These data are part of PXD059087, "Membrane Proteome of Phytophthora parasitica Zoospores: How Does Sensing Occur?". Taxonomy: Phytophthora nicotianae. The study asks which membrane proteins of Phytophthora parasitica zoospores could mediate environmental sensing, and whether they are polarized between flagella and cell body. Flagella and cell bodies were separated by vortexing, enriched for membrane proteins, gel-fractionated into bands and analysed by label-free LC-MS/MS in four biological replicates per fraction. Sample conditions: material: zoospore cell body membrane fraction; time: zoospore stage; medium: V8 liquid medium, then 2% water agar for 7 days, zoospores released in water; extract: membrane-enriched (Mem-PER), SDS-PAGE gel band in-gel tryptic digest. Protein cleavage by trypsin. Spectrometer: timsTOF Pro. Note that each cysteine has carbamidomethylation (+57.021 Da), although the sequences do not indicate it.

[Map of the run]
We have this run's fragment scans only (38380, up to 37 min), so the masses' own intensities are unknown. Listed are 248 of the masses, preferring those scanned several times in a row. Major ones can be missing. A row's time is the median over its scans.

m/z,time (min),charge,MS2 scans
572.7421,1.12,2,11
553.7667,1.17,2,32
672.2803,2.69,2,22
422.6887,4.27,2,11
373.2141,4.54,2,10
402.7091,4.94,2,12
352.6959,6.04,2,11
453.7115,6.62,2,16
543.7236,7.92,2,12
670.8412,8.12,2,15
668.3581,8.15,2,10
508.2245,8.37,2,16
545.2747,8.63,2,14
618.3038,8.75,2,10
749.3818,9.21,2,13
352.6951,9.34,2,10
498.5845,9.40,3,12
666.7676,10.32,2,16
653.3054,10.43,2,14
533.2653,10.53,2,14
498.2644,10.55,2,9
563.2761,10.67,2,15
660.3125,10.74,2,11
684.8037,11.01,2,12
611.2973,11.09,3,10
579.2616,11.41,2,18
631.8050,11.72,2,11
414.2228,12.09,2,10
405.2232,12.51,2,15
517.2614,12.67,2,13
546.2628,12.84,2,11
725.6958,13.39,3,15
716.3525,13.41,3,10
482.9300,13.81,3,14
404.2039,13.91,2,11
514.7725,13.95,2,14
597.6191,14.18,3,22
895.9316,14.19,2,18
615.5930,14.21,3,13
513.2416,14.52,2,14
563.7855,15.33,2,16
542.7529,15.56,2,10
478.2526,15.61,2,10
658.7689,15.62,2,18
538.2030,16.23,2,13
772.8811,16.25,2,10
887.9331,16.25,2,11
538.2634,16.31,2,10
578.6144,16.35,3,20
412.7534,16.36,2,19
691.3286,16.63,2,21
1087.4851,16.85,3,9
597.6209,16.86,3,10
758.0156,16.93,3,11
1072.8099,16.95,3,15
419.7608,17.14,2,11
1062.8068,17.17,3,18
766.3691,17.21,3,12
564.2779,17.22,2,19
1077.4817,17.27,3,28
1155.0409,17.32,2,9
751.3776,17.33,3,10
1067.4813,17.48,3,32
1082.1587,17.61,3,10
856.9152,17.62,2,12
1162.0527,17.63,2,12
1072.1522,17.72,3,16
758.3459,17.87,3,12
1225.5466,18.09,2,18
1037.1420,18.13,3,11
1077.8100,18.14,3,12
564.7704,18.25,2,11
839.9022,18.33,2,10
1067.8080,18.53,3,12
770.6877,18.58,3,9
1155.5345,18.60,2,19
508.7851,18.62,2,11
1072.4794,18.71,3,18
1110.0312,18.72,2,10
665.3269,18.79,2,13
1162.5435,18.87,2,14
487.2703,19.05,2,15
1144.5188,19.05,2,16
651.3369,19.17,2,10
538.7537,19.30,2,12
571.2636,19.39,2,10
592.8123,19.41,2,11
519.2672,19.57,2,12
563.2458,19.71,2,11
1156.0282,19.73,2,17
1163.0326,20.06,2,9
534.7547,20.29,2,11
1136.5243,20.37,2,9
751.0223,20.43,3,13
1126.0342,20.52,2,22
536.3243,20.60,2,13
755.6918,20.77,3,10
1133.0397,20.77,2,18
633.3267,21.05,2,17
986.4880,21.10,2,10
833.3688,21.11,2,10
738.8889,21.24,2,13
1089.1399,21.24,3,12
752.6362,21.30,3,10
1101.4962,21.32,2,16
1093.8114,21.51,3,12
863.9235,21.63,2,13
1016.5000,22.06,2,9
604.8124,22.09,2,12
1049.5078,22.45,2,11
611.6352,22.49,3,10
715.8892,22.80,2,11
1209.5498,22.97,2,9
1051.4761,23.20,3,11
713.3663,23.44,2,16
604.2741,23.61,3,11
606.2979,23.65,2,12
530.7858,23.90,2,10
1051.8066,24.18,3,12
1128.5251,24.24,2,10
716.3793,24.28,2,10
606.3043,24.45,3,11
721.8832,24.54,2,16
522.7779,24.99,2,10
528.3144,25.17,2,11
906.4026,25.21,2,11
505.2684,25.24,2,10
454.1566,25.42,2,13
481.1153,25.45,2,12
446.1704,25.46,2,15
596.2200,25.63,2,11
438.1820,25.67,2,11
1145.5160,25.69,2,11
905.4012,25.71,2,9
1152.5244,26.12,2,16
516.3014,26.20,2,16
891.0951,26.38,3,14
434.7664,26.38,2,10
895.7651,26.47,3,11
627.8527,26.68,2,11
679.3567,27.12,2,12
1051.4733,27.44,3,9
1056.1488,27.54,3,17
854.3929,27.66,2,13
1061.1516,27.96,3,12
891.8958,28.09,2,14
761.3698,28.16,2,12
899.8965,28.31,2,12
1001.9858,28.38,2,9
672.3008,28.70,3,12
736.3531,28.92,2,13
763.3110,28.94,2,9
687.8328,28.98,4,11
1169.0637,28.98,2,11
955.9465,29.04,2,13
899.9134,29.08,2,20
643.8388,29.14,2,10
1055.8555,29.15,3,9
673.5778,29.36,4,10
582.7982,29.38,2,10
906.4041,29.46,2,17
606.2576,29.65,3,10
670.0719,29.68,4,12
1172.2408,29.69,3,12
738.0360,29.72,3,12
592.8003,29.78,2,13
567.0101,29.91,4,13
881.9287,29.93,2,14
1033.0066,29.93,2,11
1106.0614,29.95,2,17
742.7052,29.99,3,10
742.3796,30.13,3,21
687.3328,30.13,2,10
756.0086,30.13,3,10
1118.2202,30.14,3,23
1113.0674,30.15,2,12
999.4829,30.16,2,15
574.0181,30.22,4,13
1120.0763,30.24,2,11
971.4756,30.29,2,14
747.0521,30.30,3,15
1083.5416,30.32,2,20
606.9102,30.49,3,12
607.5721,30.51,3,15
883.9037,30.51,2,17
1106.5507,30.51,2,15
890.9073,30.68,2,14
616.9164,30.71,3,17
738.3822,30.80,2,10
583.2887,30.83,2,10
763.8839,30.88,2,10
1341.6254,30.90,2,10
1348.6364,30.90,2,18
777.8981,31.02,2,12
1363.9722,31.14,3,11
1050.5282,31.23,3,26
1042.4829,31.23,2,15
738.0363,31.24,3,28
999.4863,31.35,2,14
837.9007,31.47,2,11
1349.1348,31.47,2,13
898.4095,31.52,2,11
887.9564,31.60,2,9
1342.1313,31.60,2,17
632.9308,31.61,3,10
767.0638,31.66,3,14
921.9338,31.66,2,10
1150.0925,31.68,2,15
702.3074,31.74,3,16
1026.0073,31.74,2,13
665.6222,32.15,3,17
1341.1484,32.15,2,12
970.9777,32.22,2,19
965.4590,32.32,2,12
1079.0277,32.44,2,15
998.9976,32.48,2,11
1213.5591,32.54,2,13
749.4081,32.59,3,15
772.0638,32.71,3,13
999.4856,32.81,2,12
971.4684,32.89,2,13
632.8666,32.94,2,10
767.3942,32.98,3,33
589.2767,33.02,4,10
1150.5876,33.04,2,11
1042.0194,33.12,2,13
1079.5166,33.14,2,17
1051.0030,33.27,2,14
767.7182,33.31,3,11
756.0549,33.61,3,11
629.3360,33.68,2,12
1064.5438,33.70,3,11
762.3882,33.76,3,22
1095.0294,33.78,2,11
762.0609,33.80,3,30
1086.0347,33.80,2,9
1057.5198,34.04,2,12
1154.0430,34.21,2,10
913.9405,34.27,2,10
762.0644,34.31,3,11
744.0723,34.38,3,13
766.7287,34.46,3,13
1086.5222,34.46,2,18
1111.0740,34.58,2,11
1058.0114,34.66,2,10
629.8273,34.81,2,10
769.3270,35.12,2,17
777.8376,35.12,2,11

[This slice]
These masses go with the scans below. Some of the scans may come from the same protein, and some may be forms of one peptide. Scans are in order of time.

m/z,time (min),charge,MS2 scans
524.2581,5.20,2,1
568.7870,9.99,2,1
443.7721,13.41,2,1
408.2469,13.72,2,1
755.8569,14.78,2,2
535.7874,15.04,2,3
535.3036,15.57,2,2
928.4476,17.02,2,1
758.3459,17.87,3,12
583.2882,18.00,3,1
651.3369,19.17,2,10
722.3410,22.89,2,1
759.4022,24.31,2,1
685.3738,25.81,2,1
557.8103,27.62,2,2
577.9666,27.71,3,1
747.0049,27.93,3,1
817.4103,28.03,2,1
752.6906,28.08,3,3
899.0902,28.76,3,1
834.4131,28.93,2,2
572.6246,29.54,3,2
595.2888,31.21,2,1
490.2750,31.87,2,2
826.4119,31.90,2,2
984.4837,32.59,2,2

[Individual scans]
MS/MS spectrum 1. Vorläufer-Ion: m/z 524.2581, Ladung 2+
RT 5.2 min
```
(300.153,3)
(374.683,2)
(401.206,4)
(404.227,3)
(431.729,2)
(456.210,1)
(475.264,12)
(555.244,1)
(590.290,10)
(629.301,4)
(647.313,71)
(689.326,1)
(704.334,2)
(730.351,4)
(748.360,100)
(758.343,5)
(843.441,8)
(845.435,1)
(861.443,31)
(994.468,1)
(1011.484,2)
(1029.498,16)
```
Possible identities:
1) GELTGDAQTR, confident
From: Uncharacterized protein (L917_07008, W2LCP9)
Peak annotations:
b3	300.153
y7²⁺	374.683
b4	401.206
y3	404.227
y4	475.264
b6-H2O	555.244
y5	590.290
y6-H2O	629.301
y6	647.313
y7-H2O	730.351
y7	748.360
y8-H2O	843.441
y8	861.443

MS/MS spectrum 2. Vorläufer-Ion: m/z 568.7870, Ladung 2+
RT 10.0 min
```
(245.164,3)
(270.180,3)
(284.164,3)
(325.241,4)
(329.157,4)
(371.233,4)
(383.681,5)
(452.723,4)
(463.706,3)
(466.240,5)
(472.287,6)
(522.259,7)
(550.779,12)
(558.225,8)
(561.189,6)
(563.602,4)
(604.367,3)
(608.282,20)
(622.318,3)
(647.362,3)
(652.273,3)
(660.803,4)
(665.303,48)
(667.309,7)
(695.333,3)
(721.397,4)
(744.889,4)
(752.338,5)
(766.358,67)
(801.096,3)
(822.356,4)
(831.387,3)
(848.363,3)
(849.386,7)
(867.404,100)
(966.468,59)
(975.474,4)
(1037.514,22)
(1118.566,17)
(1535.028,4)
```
Possible identities:
1) VAVTTGSSQMR, confident
From: Peptidase S74 domain-containing protein (L914_09305, W2NCT7)
Peak annotations:
b3	270.180
b4	371.233
y7²⁺	383.681
y5	608.282
y6	665.303
y7	766.358
y8-H2O	849.386
y8	867.404
y9	966.468
y10	1037.514

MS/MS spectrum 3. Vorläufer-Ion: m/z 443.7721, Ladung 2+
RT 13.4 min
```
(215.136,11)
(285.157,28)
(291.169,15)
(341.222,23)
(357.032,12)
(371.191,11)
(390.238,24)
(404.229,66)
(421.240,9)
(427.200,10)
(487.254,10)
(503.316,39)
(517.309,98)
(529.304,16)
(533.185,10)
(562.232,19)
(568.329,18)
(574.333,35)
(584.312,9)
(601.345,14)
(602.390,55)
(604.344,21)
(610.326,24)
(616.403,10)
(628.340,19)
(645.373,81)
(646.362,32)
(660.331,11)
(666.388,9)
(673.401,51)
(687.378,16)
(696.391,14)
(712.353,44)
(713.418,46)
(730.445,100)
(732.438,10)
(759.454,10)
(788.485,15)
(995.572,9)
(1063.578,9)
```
Possible identities:
1) GVQVIVSGK, confident
From: 40S ribosomal protein S3 (AM587_10010270, A0A0W8DYD6)
Peak annotations:
b3	285.157
y3	291.169
int. QVI	341.222
y4	390.238
y5	503.316
y6	602.390
b7-NH3	666.388
y7-NH3	713.418
y7	730.445

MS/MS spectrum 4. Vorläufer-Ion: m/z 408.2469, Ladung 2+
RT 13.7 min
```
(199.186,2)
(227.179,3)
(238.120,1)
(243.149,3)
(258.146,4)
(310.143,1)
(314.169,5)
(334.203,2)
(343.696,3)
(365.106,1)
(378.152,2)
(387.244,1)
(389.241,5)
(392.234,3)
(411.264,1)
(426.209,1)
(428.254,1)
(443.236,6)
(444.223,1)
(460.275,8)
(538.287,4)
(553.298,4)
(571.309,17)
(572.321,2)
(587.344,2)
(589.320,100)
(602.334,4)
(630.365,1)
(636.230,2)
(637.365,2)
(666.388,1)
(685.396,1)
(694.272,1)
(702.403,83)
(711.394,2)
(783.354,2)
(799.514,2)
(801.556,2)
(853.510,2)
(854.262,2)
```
Possible identities:
1) IIEAIEK, fairly confident
From: Glutamine synthetase (L914_07087, W2NL14)
Peak annotations:
b2	227.179
y2-H2O	258.146
int. IEA	314.169
y3	389.241
y4	460.275
y5-H2O	571.309
y5	589.320
y6	702.403

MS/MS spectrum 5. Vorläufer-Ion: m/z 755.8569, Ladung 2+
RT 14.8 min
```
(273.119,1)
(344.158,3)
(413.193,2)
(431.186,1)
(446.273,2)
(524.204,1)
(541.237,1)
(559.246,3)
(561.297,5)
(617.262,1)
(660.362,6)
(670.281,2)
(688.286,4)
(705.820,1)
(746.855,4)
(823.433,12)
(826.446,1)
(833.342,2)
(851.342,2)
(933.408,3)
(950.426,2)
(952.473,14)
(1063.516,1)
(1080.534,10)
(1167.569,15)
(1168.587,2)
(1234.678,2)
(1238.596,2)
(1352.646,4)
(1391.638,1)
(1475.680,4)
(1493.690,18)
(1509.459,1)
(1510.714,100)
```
Possible identities:
1) TGNASQEYVDTAVR, confident
From: 40S ribosomal protein S3 (AM587_10010270, A0A0W8DYD6)
Peak annotations:
b3	273.119
b4	344.158
b5	431.186
y4	446.273
b6-H2O	541.237
b6	559.246
y5	561.297
y6	660.362
b7-H2O	670.281
b7	688.286
p-H2O²⁺	746.855
y7	823.433
b8-H2O	833.342
b8	851.342
b9-NH3	933.408
b9	950.426
y8	952.473
y9-NH3	1063.516
y9	1080.534
y10	1167.569
y11	1238.596
y12	1352.646
y13-H2O	1391.638
p	1510.714

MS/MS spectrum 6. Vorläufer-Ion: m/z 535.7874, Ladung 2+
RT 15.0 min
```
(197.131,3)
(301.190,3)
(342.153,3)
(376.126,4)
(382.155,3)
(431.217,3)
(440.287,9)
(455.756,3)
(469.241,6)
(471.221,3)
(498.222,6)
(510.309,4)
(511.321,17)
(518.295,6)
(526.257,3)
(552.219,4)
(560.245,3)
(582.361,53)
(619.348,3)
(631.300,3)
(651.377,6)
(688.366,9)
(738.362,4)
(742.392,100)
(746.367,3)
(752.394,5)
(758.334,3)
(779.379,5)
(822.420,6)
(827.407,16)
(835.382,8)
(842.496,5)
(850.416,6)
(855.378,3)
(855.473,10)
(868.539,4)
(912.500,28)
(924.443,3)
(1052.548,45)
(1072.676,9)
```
Possible identities:
1) GTGLCAAPVPK, confident
From: Small ribosomal subunit protein uS5 (AM588_10001378, W2GVU1)
Peak annotations:
y4	440.287
y5	511.321
b6	560.245
y6	582.361
y7	742.392
b9	827.407
y8	855.473
y9	912.500

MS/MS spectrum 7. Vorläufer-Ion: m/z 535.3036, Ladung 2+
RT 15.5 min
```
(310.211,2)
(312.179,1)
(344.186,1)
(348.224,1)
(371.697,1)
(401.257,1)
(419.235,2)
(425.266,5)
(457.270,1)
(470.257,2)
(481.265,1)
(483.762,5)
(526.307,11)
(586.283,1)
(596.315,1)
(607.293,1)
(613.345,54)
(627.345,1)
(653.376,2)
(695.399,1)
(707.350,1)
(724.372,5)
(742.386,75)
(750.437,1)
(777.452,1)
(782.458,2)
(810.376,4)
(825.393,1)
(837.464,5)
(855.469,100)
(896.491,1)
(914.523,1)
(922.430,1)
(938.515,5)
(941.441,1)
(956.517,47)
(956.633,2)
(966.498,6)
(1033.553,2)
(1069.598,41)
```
Possible identities:
1) LTLESTLHR, confident
From: Uncharacterized protein (L917_07008, W2LCP9)
Peak annotations:
b3-H2O	310.211
y2	312.179
y6²⁺	371.697
y7-H2O²⁺	419.235
y3	425.266
b4	457.270
y8-NH3²⁺	470.257
y4	526.307
y5-NH3	596.315
y5	613.345
b6-H2O	627.345
y6-H2O	724.372
y6	742.386
y7-H2O	837.464
y7	855.469
y8-H2O	938.515
y8	956.517
p	1069.598

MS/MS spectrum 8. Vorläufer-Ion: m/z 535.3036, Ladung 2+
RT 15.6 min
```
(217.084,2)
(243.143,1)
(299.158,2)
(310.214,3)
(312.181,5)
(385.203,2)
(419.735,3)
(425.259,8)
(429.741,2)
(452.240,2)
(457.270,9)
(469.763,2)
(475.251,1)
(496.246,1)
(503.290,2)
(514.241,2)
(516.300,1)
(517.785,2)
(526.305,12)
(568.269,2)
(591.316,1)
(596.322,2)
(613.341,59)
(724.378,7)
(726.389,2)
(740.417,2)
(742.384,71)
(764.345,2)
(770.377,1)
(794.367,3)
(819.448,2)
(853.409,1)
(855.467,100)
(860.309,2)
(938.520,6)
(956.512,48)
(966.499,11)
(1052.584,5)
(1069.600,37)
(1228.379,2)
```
Same precursor as scan 7 and at about the same time. Recurring here: scan 7's b4, y2, y3, y4, y5, y6, y7 and y8.
Possible identities:
1) LTLESTLHR, confident
From: Uncharacterized protein (L917_07008, W2LCP9)
Peak annotations:
b3-H2O	310.214
y2	312.181
y3	425.259
b4	457.270
y8-H2O²⁺	469.763
y4	526.305
y5-NH3	596.322
y5	613.341
y6-H2O	724.378
b7-H2O	740.417
y6	742.384
y7	855.467
y8-H2O	938.520
y8	956.512
p	1069.600

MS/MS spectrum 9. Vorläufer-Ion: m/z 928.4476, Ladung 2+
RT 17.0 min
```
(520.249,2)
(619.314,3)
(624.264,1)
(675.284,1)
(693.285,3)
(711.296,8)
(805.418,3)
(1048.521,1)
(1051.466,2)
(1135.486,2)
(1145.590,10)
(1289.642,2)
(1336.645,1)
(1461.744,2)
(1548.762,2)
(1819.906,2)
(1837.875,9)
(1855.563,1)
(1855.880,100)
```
Possible identities:
1) SGYSATGSPGSVSVVGGSSGR, fairly confident
From: Peptidase S74 domain-containing protein (L914_09305, W2NCT7)
Peak annotations:
y6	520.249
y7	619.314
b7	624.264
b8-H2O	693.285
b8	711.296
y9	805.418
b12	1051.466
y13	1145.590
y15	1289.642
b15	1336.645
y17	1461.744
y18	1548.762
p	1855.880

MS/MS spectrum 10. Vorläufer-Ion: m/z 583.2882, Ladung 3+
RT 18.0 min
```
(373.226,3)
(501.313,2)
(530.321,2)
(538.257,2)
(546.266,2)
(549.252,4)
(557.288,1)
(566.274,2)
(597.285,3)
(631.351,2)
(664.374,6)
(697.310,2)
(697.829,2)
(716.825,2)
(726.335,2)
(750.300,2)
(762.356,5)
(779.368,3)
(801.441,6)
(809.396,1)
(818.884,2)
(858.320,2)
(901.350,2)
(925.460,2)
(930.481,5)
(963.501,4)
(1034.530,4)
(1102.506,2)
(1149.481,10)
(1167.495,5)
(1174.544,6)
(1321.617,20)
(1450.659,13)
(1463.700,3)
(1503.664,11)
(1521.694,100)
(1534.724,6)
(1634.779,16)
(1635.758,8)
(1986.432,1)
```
Possible identities:
1) LIAEFDEEHYKPTR, confident
From: Uncharacterized protein (L917_07008, W2LCP9)
Peak annotations:
y4	501.313
y5	664.374
y11-H2O²⁺	716.825
y6	801.441
y7	930.481
y9	1174.544
y10	1321.617
y11	1450.659
y12-H2O	1503.664
y12	1521.694
y13	1634.779

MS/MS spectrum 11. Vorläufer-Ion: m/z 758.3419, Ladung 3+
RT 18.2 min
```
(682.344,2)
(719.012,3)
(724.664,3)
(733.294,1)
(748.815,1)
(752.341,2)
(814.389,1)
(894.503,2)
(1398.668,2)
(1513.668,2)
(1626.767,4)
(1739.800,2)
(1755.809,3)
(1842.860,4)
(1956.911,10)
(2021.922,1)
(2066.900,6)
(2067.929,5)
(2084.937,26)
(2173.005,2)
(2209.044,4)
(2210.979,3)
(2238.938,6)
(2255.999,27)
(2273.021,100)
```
Possible identities:
1) TSQNSELN(+0.98)NM(+15.99)QDLVEDYKK, leaning
2) TSQNSELNN(+0.98)M(+15.99)QDLVEDYKK, doubtful
3) TSQNSELNNM(+15.99)Q(+0.98)DLVEDYKK, doubtful
Peak annotations (first sequence):
y5	682.344
y18³⁺	724.664
p-H2O³⁺	752.341
y7	894.503
y11	1398.668
y12	1513.668
y13	1626.767
y14	1755.809
y15	1842.860
y16	1956.911
y17-H2O	2066.900
y17-NH3	2067.929
y17	2084.937
p	2273.021

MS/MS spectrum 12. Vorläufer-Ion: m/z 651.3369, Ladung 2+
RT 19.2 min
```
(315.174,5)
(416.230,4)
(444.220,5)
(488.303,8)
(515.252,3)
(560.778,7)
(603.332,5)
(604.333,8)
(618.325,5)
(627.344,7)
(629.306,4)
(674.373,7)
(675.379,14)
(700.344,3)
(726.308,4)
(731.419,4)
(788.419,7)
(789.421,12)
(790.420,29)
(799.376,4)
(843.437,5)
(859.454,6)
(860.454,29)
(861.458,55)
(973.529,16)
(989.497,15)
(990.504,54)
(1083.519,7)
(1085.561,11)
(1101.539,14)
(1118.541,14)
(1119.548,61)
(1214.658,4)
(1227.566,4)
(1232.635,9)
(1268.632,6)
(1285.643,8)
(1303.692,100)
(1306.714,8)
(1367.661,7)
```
Possible identities: unassigned

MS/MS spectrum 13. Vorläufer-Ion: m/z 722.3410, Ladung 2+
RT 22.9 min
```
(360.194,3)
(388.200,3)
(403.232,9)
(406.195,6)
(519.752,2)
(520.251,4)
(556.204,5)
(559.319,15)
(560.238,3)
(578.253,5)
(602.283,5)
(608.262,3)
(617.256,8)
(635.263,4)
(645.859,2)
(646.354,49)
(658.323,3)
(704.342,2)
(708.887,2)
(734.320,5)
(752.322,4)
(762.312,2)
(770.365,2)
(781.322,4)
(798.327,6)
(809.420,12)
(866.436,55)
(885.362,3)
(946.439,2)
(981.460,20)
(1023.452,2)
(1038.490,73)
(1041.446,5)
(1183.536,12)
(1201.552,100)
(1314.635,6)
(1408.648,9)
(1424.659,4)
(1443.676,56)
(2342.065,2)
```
Possible identities:
1) ELYGDGYSGVEVR, confident
From: 40S ribosomal protein S3 (AM587_10010270, A0A0W8DYD6)
Peak annotations:
y3	403.232
b3	406.195
y10²⁺	519.752
y5	559.319
b5-H2O	560.238
b5	578.253
b6-H2O	617.256
b6	635.263
y6	646.354
b7	798.327
y7	809.420
y8	866.436
b8	885.362
y9	981.460
b10-H2O	1023.452
y10	1038.490
b10	1041.446
y11-H2O	1183.536
y11	1201.552
y12	1314.635
p	1443.676

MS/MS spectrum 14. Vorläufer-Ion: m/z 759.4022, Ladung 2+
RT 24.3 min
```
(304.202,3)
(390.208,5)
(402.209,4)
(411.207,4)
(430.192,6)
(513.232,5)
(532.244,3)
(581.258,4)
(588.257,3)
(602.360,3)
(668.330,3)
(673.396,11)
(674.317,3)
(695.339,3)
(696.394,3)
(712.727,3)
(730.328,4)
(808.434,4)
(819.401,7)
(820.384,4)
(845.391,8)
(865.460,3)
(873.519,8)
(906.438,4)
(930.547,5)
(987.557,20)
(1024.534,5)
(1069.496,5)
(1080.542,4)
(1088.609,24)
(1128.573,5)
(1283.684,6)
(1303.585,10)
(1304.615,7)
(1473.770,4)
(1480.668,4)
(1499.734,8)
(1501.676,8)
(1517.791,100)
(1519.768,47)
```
Possible identities:
1) AGSDVTGGSIAIVSGAR, fairly confident
From: Peptidase S74 domain-containing protein (L914_09305, W2NCT7)
Peak annotations:
y4	390.208
b5	430.192
b6-H2O	513.232
b7	588.257
y6	602.360
y7	673.396
b10	845.391
y9	873.519
y10	930.547
y11	987.557
y12	1088.609
b13	1128.573
p	1517.791

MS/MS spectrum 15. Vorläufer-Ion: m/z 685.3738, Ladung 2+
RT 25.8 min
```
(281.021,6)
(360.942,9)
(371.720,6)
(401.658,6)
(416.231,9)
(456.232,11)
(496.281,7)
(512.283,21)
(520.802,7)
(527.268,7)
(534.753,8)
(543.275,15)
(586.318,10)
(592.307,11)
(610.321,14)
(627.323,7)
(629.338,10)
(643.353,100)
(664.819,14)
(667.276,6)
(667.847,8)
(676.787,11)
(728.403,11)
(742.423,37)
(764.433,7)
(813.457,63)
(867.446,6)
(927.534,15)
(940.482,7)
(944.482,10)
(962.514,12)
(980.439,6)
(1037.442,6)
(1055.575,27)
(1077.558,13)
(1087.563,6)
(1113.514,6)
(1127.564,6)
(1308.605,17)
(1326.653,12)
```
Possible identities:
1) GGSIELAVGSAGPVR, fairly confident
From: Peptidase S74 domain-containing protein (L914_09305, W2NCT7)
Peak annotations:
y8²⁺	371.720
b7-H2O	610.321
y7	643.353
y8	742.423
y9	813.457
y11	1055.575

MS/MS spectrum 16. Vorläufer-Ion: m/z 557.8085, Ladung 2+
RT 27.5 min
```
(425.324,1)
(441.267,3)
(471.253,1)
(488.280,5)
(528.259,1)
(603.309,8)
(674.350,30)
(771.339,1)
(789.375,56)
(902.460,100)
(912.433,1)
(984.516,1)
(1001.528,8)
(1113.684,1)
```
Possible identities:
1) LVLDADLEAR, confident
From: Uncharacterized protein (L917_07008, W2LCP9)
Peak annotations:
b4	441.267
y4-NH3	471.253
y4	488.280
y5	603.309
y6	674.350
y7	789.375
y8	902.460
y9-NH3	984.516
y9	1001.528

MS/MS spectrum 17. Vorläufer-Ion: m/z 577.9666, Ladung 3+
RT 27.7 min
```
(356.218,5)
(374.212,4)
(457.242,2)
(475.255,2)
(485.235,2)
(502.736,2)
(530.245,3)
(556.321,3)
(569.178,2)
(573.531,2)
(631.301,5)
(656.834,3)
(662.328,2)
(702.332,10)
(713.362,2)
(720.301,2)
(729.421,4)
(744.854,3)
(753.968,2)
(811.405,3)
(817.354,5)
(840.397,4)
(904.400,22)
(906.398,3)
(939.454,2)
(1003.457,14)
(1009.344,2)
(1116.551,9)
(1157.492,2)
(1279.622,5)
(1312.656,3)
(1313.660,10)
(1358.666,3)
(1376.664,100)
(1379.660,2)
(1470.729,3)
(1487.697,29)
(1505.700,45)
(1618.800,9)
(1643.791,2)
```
Possible identities:
1) LLEPYLVSDATM(+15.99)AHR, confident
From: Uncharacterized protein (L917_07008, W2LCP9)
Peak annotations:
b3	356.218
y4	530.245
y5	631.301
y6	702.332
b6	729.421
y13-NH3²⁺	744.854
y7	817.354
y8-CH4SO	840.397
y8	904.400
y9	1003.457
y10	1116.551
y11	1279.622
y12-H2O	1358.666
y12	1376.664
y13-H2O	1487.697
y13	1505.700
y14	1618.800

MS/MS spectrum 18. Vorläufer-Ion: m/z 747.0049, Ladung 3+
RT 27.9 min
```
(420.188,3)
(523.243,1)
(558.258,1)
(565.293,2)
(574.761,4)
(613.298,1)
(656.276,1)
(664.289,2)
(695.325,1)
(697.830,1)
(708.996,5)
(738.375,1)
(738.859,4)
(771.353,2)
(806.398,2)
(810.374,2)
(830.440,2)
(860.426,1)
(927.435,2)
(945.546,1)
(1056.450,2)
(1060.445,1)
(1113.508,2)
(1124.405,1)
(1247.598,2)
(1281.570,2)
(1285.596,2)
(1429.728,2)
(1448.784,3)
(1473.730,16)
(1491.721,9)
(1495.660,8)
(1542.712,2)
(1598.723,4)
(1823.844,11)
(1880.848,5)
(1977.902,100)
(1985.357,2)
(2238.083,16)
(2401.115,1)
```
Possible identities:
1) GGFPGPQGPYYCGAGAHSVFGR, fairly confident
From: Glutamine synthetase (L914_07087, W2NL14)
Peak annotations:
y20³⁺	708.996
y14²⁺	771.353
y8	830.440
y12	1281.570
y15	1598.723
y17	1823.844
y18	1880.848
y19	1977.902

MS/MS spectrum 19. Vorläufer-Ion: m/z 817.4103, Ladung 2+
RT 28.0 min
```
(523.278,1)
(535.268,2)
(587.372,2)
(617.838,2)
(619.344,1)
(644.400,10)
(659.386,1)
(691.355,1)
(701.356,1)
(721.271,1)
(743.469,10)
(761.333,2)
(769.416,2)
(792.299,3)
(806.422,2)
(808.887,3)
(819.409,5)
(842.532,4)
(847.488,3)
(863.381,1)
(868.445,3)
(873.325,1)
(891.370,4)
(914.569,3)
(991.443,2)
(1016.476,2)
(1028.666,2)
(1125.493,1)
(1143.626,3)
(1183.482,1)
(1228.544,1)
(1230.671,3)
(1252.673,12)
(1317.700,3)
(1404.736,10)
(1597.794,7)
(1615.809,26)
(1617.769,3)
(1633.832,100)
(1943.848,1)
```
Possible identities:
1) TQSSSDDAVVGDIIVK, fairly confident
From: Peptidase S74 domain-containing protein (L914_09305, W2NCT7)
Peak annotations:
y5	587.372
y6	644.400
b7	721.271
y7	743.469
b8	792.299
y8	842.532
a9	863.381
b9	891.370
y11	1143.626
y12	1230.671
y13	1317.700
y14	1404.736
p	1633.832

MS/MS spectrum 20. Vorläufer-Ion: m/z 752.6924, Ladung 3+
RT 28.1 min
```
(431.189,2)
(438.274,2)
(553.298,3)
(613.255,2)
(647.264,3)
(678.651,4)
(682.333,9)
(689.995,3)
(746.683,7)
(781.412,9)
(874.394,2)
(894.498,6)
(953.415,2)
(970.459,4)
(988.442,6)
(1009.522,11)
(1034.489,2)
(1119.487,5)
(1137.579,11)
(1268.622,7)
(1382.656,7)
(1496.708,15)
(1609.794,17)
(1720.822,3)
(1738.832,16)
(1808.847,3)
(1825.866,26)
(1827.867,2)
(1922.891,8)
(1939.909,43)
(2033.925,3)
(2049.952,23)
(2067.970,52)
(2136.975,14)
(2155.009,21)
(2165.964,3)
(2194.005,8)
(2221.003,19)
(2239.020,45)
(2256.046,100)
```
Possible identities:
1) TSQNSELNNMQDLVEDYKK, confident
Peak annotations:
b4	431.189
y3	438.274
y4	553.298
b6	647.264
y17³⁺	689.995
p-H2O³⁺	746.683
y6	781.412
b8	874.394
y7	894.498
y16²⁺	970.459
b9	988.442
y8	1009.522
y17²⁺	1034.489
b10	1119.487
y9	1137.579
y10	1268.622
y11	1382.656
y12	1496.708
y13	1609.794
y14-H2O	1720.822
y14	1738.832
y15-NH3	1808.847
y15	1825.866
y16-NH3	1922.891
y16	1939.909
y17-H2O	2049.952
y17	2067.970
y18-H2O	2136.975
y18	2155.009
p	2256.046

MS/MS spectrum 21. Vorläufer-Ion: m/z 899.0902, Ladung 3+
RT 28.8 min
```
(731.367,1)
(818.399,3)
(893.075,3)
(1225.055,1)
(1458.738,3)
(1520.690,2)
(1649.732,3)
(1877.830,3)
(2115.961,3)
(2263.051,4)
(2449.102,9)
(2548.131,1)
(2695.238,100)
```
Possible identities:
1) FVGEFSDDKPDPSVEDLSNDNAGIK, fairly confident
From: Uncharacterized protein (L917_07008, W2LCP9)
Peak annotations:
y7	731.367
y8	818.399
p-H2O³⁺	893.075
y23²⁺	1225.055
b14	1520.690
b15	1649.732
b17	1877.830
y20	2115.961
y21	2263.051
y23	2449.102
p	2695.238

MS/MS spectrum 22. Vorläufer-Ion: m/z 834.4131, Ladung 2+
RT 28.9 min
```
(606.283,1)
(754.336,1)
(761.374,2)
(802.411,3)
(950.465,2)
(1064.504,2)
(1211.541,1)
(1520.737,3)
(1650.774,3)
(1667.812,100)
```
Possible identities:
1) FPVIM(+15.99)NPVNAGYSDK, fairly confident
From: Uncharacterized protein (L917_07008, W2LCP9)
Peak annotations:
y11²⁺	606.283
y7	754.336
p-CH4SO²⁺	802.411
y9	950.465
y10	1064.504
y11	1211.541
y14	1520.737
p	1667.812

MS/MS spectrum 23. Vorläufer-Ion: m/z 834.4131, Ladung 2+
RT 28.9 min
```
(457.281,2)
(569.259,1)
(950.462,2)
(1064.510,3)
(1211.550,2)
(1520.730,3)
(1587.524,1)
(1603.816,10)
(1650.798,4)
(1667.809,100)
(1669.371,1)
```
Same precursor as scan 22 and at about the same time. The peaks in common include that scan's y9, y10, y11 and y14.
Possible identities:
1) FPVIM(+15.99)NPVNAGYSDK, fairly confident
From: Uncharacterized protein (L917_07008, W2LCP9)
Peak annotations:
b4	457.281
y5	569.259
y9	950.462
y10	1064.510
y11	1211.550
y14	1520.730
p	1667.809

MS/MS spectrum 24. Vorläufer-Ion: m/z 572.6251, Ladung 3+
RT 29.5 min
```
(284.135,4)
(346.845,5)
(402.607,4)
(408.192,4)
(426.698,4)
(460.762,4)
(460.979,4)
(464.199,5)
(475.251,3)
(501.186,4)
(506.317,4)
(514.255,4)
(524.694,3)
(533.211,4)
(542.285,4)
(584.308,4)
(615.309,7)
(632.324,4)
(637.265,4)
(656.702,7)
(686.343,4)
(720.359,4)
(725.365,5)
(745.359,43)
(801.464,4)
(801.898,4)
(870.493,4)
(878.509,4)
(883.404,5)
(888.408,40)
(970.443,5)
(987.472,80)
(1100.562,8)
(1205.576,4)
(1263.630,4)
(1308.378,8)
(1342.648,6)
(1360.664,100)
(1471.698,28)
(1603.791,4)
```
Possible identities:
1) LLEPYLVSDATMAHR, fairly confident
From: Uncharacterized protein (L917_07008, W2LCP9)
Peak annotations:
y4	514.255
y5	615.309
y6	686.343
y13²⁺	745.359
y14²⁺	801.898
y8	888.408
y9-NH3	970.443
y9	987.472
y10	1100.562
y11	1263.630
y12-H2O	1342.648
y12	1360.664
y13-H2O	1471.698

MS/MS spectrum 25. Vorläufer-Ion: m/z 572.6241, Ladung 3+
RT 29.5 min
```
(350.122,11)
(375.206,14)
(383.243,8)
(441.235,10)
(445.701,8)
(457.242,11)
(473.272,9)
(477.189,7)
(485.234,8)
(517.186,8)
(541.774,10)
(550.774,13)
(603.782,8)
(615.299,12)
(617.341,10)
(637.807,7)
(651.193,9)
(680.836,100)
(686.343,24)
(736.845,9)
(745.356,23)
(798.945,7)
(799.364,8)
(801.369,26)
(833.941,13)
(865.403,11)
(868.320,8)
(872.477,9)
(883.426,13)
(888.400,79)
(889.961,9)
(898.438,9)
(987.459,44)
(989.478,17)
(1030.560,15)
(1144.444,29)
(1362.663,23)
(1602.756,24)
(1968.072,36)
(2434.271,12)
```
The same precursor as scan 24 and at about the same time. Shared peaks include that scan's y5, y6, y8, y9 and y13²⁺.
Possible identities:
1) LLEPYLVSDATMAHR, fairly confident
From: Uncharacterized protein (L917_07008, W2LCP9)
Peak annotations:
int. PYLV	473.272
y9-H2O²⁺	485.234
y10-H2O²⁺	541.774
y10²⁺	550.774
y5	615.299
y12²⁺	680.836
y6	686.343
y13-NH3²⁺	736.845
y13²⁺	745.356
y7	801.369
y8	888.400
y9	987.459
b9	1030.560

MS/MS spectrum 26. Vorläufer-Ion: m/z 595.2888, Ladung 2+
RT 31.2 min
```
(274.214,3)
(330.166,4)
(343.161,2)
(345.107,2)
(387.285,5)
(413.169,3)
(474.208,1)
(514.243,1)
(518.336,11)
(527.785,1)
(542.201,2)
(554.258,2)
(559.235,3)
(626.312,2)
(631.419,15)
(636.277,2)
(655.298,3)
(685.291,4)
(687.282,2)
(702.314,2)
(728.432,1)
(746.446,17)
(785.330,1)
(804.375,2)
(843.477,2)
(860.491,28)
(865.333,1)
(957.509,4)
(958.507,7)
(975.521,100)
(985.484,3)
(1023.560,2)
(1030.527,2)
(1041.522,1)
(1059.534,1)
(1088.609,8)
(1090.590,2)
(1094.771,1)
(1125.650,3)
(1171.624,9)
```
Possible identities: unknown

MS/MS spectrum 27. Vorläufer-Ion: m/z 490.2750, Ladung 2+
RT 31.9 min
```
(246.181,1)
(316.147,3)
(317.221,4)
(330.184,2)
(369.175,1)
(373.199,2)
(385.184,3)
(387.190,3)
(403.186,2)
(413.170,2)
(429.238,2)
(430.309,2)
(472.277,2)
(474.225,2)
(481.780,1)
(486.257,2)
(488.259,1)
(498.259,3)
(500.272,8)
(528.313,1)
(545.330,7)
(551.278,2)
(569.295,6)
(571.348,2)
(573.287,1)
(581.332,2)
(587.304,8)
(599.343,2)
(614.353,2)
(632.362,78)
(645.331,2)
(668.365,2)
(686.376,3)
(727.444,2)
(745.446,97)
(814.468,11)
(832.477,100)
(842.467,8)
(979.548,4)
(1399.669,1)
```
Possible identities:
1) FSLSDLAVK, confident
From: Uncharacterized protein (L917_07008, W2LCP9)
Peak annotations:
y2	246.181
y3	317.221
b3-H2O	330.184
int. SDLA	387.190
int. SLSD	403.186
int. LSDL	429.238
y5	545.330
y6-H2O	614.353
y6	632.362
b6-H2O	645.331
y7	745.446
y8-H2O	814.468
y8	832.477
p	979.548

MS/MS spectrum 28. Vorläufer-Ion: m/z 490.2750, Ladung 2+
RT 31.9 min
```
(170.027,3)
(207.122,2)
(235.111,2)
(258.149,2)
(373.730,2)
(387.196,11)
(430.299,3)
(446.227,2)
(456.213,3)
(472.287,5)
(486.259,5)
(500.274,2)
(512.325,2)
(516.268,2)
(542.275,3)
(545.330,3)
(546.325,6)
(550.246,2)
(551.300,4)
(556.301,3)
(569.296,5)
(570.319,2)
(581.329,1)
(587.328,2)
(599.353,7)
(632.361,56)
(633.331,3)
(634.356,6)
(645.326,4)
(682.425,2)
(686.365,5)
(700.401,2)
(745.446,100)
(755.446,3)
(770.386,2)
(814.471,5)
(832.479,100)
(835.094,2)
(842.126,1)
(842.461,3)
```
The same precursor as scan 27 and at about the same time. Recurring here: that scan's y5, y6, y7 and y8.
Possible identities:
1) FSLSDLAVK, confident
From: Uncharacterized protein (L917_07008, W2LCP9)
Peak annotations:
b2	235.111
y4	430.299
y5	545.330
b5	550.246
y6	632.361
b6-H2O	645.326
y7	745.446
y8-H2O	814.471
y8	832.479

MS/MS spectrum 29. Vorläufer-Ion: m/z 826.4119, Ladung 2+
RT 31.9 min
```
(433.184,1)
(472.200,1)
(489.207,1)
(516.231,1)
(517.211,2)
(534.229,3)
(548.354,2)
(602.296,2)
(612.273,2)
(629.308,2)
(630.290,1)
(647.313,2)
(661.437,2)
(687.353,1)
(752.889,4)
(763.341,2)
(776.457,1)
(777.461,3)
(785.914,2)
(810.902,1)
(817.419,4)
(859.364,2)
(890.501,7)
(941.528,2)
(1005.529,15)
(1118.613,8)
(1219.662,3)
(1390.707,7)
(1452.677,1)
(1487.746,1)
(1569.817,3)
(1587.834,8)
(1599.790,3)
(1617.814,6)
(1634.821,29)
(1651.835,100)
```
Possible identities:
1) FPVIMNPVNAGYSDK, tentative
From: Uncharacterized protein (L917_07008, W2LCP9), if the peptide is right
Peak annotations:
y14²⁺	752.889
p-H2O²⁺	817.419
b13	1390.707
y14-NH3	1487.746

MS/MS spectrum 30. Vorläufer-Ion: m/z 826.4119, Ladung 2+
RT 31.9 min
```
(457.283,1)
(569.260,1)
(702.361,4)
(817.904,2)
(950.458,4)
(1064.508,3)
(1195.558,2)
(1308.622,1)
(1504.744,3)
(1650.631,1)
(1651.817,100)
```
Compared with scan 22, the neutral mass is about 16.00 Da lighter. Recurring here: scan 22's y9 and y10. Shifted by that mass: that scan's y11 to 1195.558, y14 to 1504.744.
Possible identities:
1) FPVIMNPVNAGYSDK, fairly confident
From: Uncharacterized protein (L917_07008, W2LCP9)
Peak annotations:
b4	457.283
y5	569.260
b6	702.361
p-NH3²⁺	817.904
y9	950.458
y10	1064.508
y11	1195.558
y12	1308.622
y14	1504.744
p	1651.817

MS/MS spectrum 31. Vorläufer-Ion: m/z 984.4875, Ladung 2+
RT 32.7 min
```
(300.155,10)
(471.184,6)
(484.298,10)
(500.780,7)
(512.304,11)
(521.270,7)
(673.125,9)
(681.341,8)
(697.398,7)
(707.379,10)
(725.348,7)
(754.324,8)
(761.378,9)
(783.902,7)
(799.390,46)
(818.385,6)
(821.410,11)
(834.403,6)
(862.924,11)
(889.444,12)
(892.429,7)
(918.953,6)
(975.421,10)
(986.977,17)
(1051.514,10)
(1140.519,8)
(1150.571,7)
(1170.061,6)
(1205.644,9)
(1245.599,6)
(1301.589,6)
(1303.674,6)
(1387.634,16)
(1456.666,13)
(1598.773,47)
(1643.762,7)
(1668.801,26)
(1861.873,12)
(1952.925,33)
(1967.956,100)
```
Possible identities:
1) DAIAPLSGYYVGDQEEIK, fairly confident
From: Phosphoglycerate mutase (L914_16306, W2MNP3)
Peak annotations:
b3	300.155
int. SGYY	471.184
b8-H2O	707.379
y6	761.378
y14²⁺	799.390
y7	818.385
b10	1051.514
b11	1150.571
y12	1387.634
y15	1668.801
p	1967.956

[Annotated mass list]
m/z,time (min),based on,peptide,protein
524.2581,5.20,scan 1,GELTGDAQTR,Uncharacterized protein (W2LCP9)
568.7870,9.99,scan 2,VAVTTGSSQMR,Peptidase S74 domain-containing protein (W2NCT7)
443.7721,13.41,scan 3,GVQVIVSGK,40S ribosomal protein S3 (A0A0W8DYD6)
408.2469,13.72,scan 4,IIEAIEK,Glutamine synthetase (W2NL14)
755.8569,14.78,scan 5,TGNASQEYVDTAVR,40S ribosomal protein S3 (A0A0W8DYD6)
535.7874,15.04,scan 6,GTGLCAAPVPK,Small ribosomal subunit protein uS5 (W2GVU1)
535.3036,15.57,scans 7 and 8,LTLESTLHR,Uncharacterized protein (W2LCP9)
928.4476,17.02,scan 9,SGYSATGSPGSVSVVGGSSGR,Peptidase S74 domain-containing protein (W2NCT7)
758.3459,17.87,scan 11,TSQNSELN(+0.98)NM(+15.99)QDLVEDYKK (site uncertain),-
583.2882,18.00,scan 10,LIAEFDEEHYKPTR,Uncharacterized protein (W2LCP9)
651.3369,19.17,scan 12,not assigned,-
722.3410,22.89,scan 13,ELYGDGYSGVEVR,40S ribosomal protein S3 (A0A0W8DYD6)
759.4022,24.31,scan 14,AGSDVTGGSIAIVSGAR,Peptidase S74 domain-containing protein (W2NCT7)
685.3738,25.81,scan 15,GGSIELAVGSAGPVR,Peptidase S74 domain-containing protein (W2NCT7)
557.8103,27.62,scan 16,LVLDADLEAR,Uncharacterized protein (W2LCP9)
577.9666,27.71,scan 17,LLEPYLVSDATM(+15.99)AHR,Uncharacterized protein (W2LCP9)
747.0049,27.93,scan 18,GGFPGPQGPYYCGAGAHSVFGR,Glutamine synthetase (W2NL14)
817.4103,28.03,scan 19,TQSSSDDAVVGDIIVK,Peptidase S74 domain-containing protein (W2NCT7)
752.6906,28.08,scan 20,TSQNSELNNMQDLVEDYKK,-
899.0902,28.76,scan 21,FVGEFSDDKPDPSVEDLSNDNAGIK,Uncharacterized protein (W2LCP9)
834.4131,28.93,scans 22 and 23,FPVIM(+15.99)NPVNAGYSDK,Uncharacterized protein (W2LCP9)
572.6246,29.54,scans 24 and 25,LLEPYLVSDATMAHR,Uncharacterized protein (W2LCP9)
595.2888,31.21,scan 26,not assigned,-
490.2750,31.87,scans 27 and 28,FSLSDLAVK,Uncharacterized protein (W2LCP9)
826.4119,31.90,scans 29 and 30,FPVIMNPVNAGYSDK,Uncharacterized protein (W2LCP9)
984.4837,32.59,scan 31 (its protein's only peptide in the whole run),DAIAPLSGYYVGDQEEIK,Phosphoglycerate mutase (W2MNP3) (rests on one peptide)

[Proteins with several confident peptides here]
- Scans 1, 7, 8, 10, 16, 17, 21, 22, 23, 24, 25, 27, 28 and 30: 8 peptides of Uncharacterized protein (L917_07008, W2LCP9). These scans cover residues 2148-2162, 2174-2183, 2192-2200, 2212-2226, 2229-2237, 2379-2388, 2417-2441 and 2524-2537 of its 2873 residues. Scan 29 may belong here too.
- Scans 2, 9, 14, 15 and 19: 5 peptides of Peptidase S74 domain-containing protein (L914_09305, W2NCT7). These scans cover residues 37-69, 753-773, 1119-1129 and 1131-1145 of its 1426 residues.
- Scans 3, 5 and 13: 3 peptides of 40S ribosomal protein S3 (AM587_10010270, A0A0W8DYD6). These scans cover residues 28-40, 133-141 and 160-173 of its 246 residues.
- Scans 4 and 18: 2 peptides of Glutamine synthetase (L914_07087, W2NL14). These scans cover residues 271-292 and 389-395 of its 479 residues.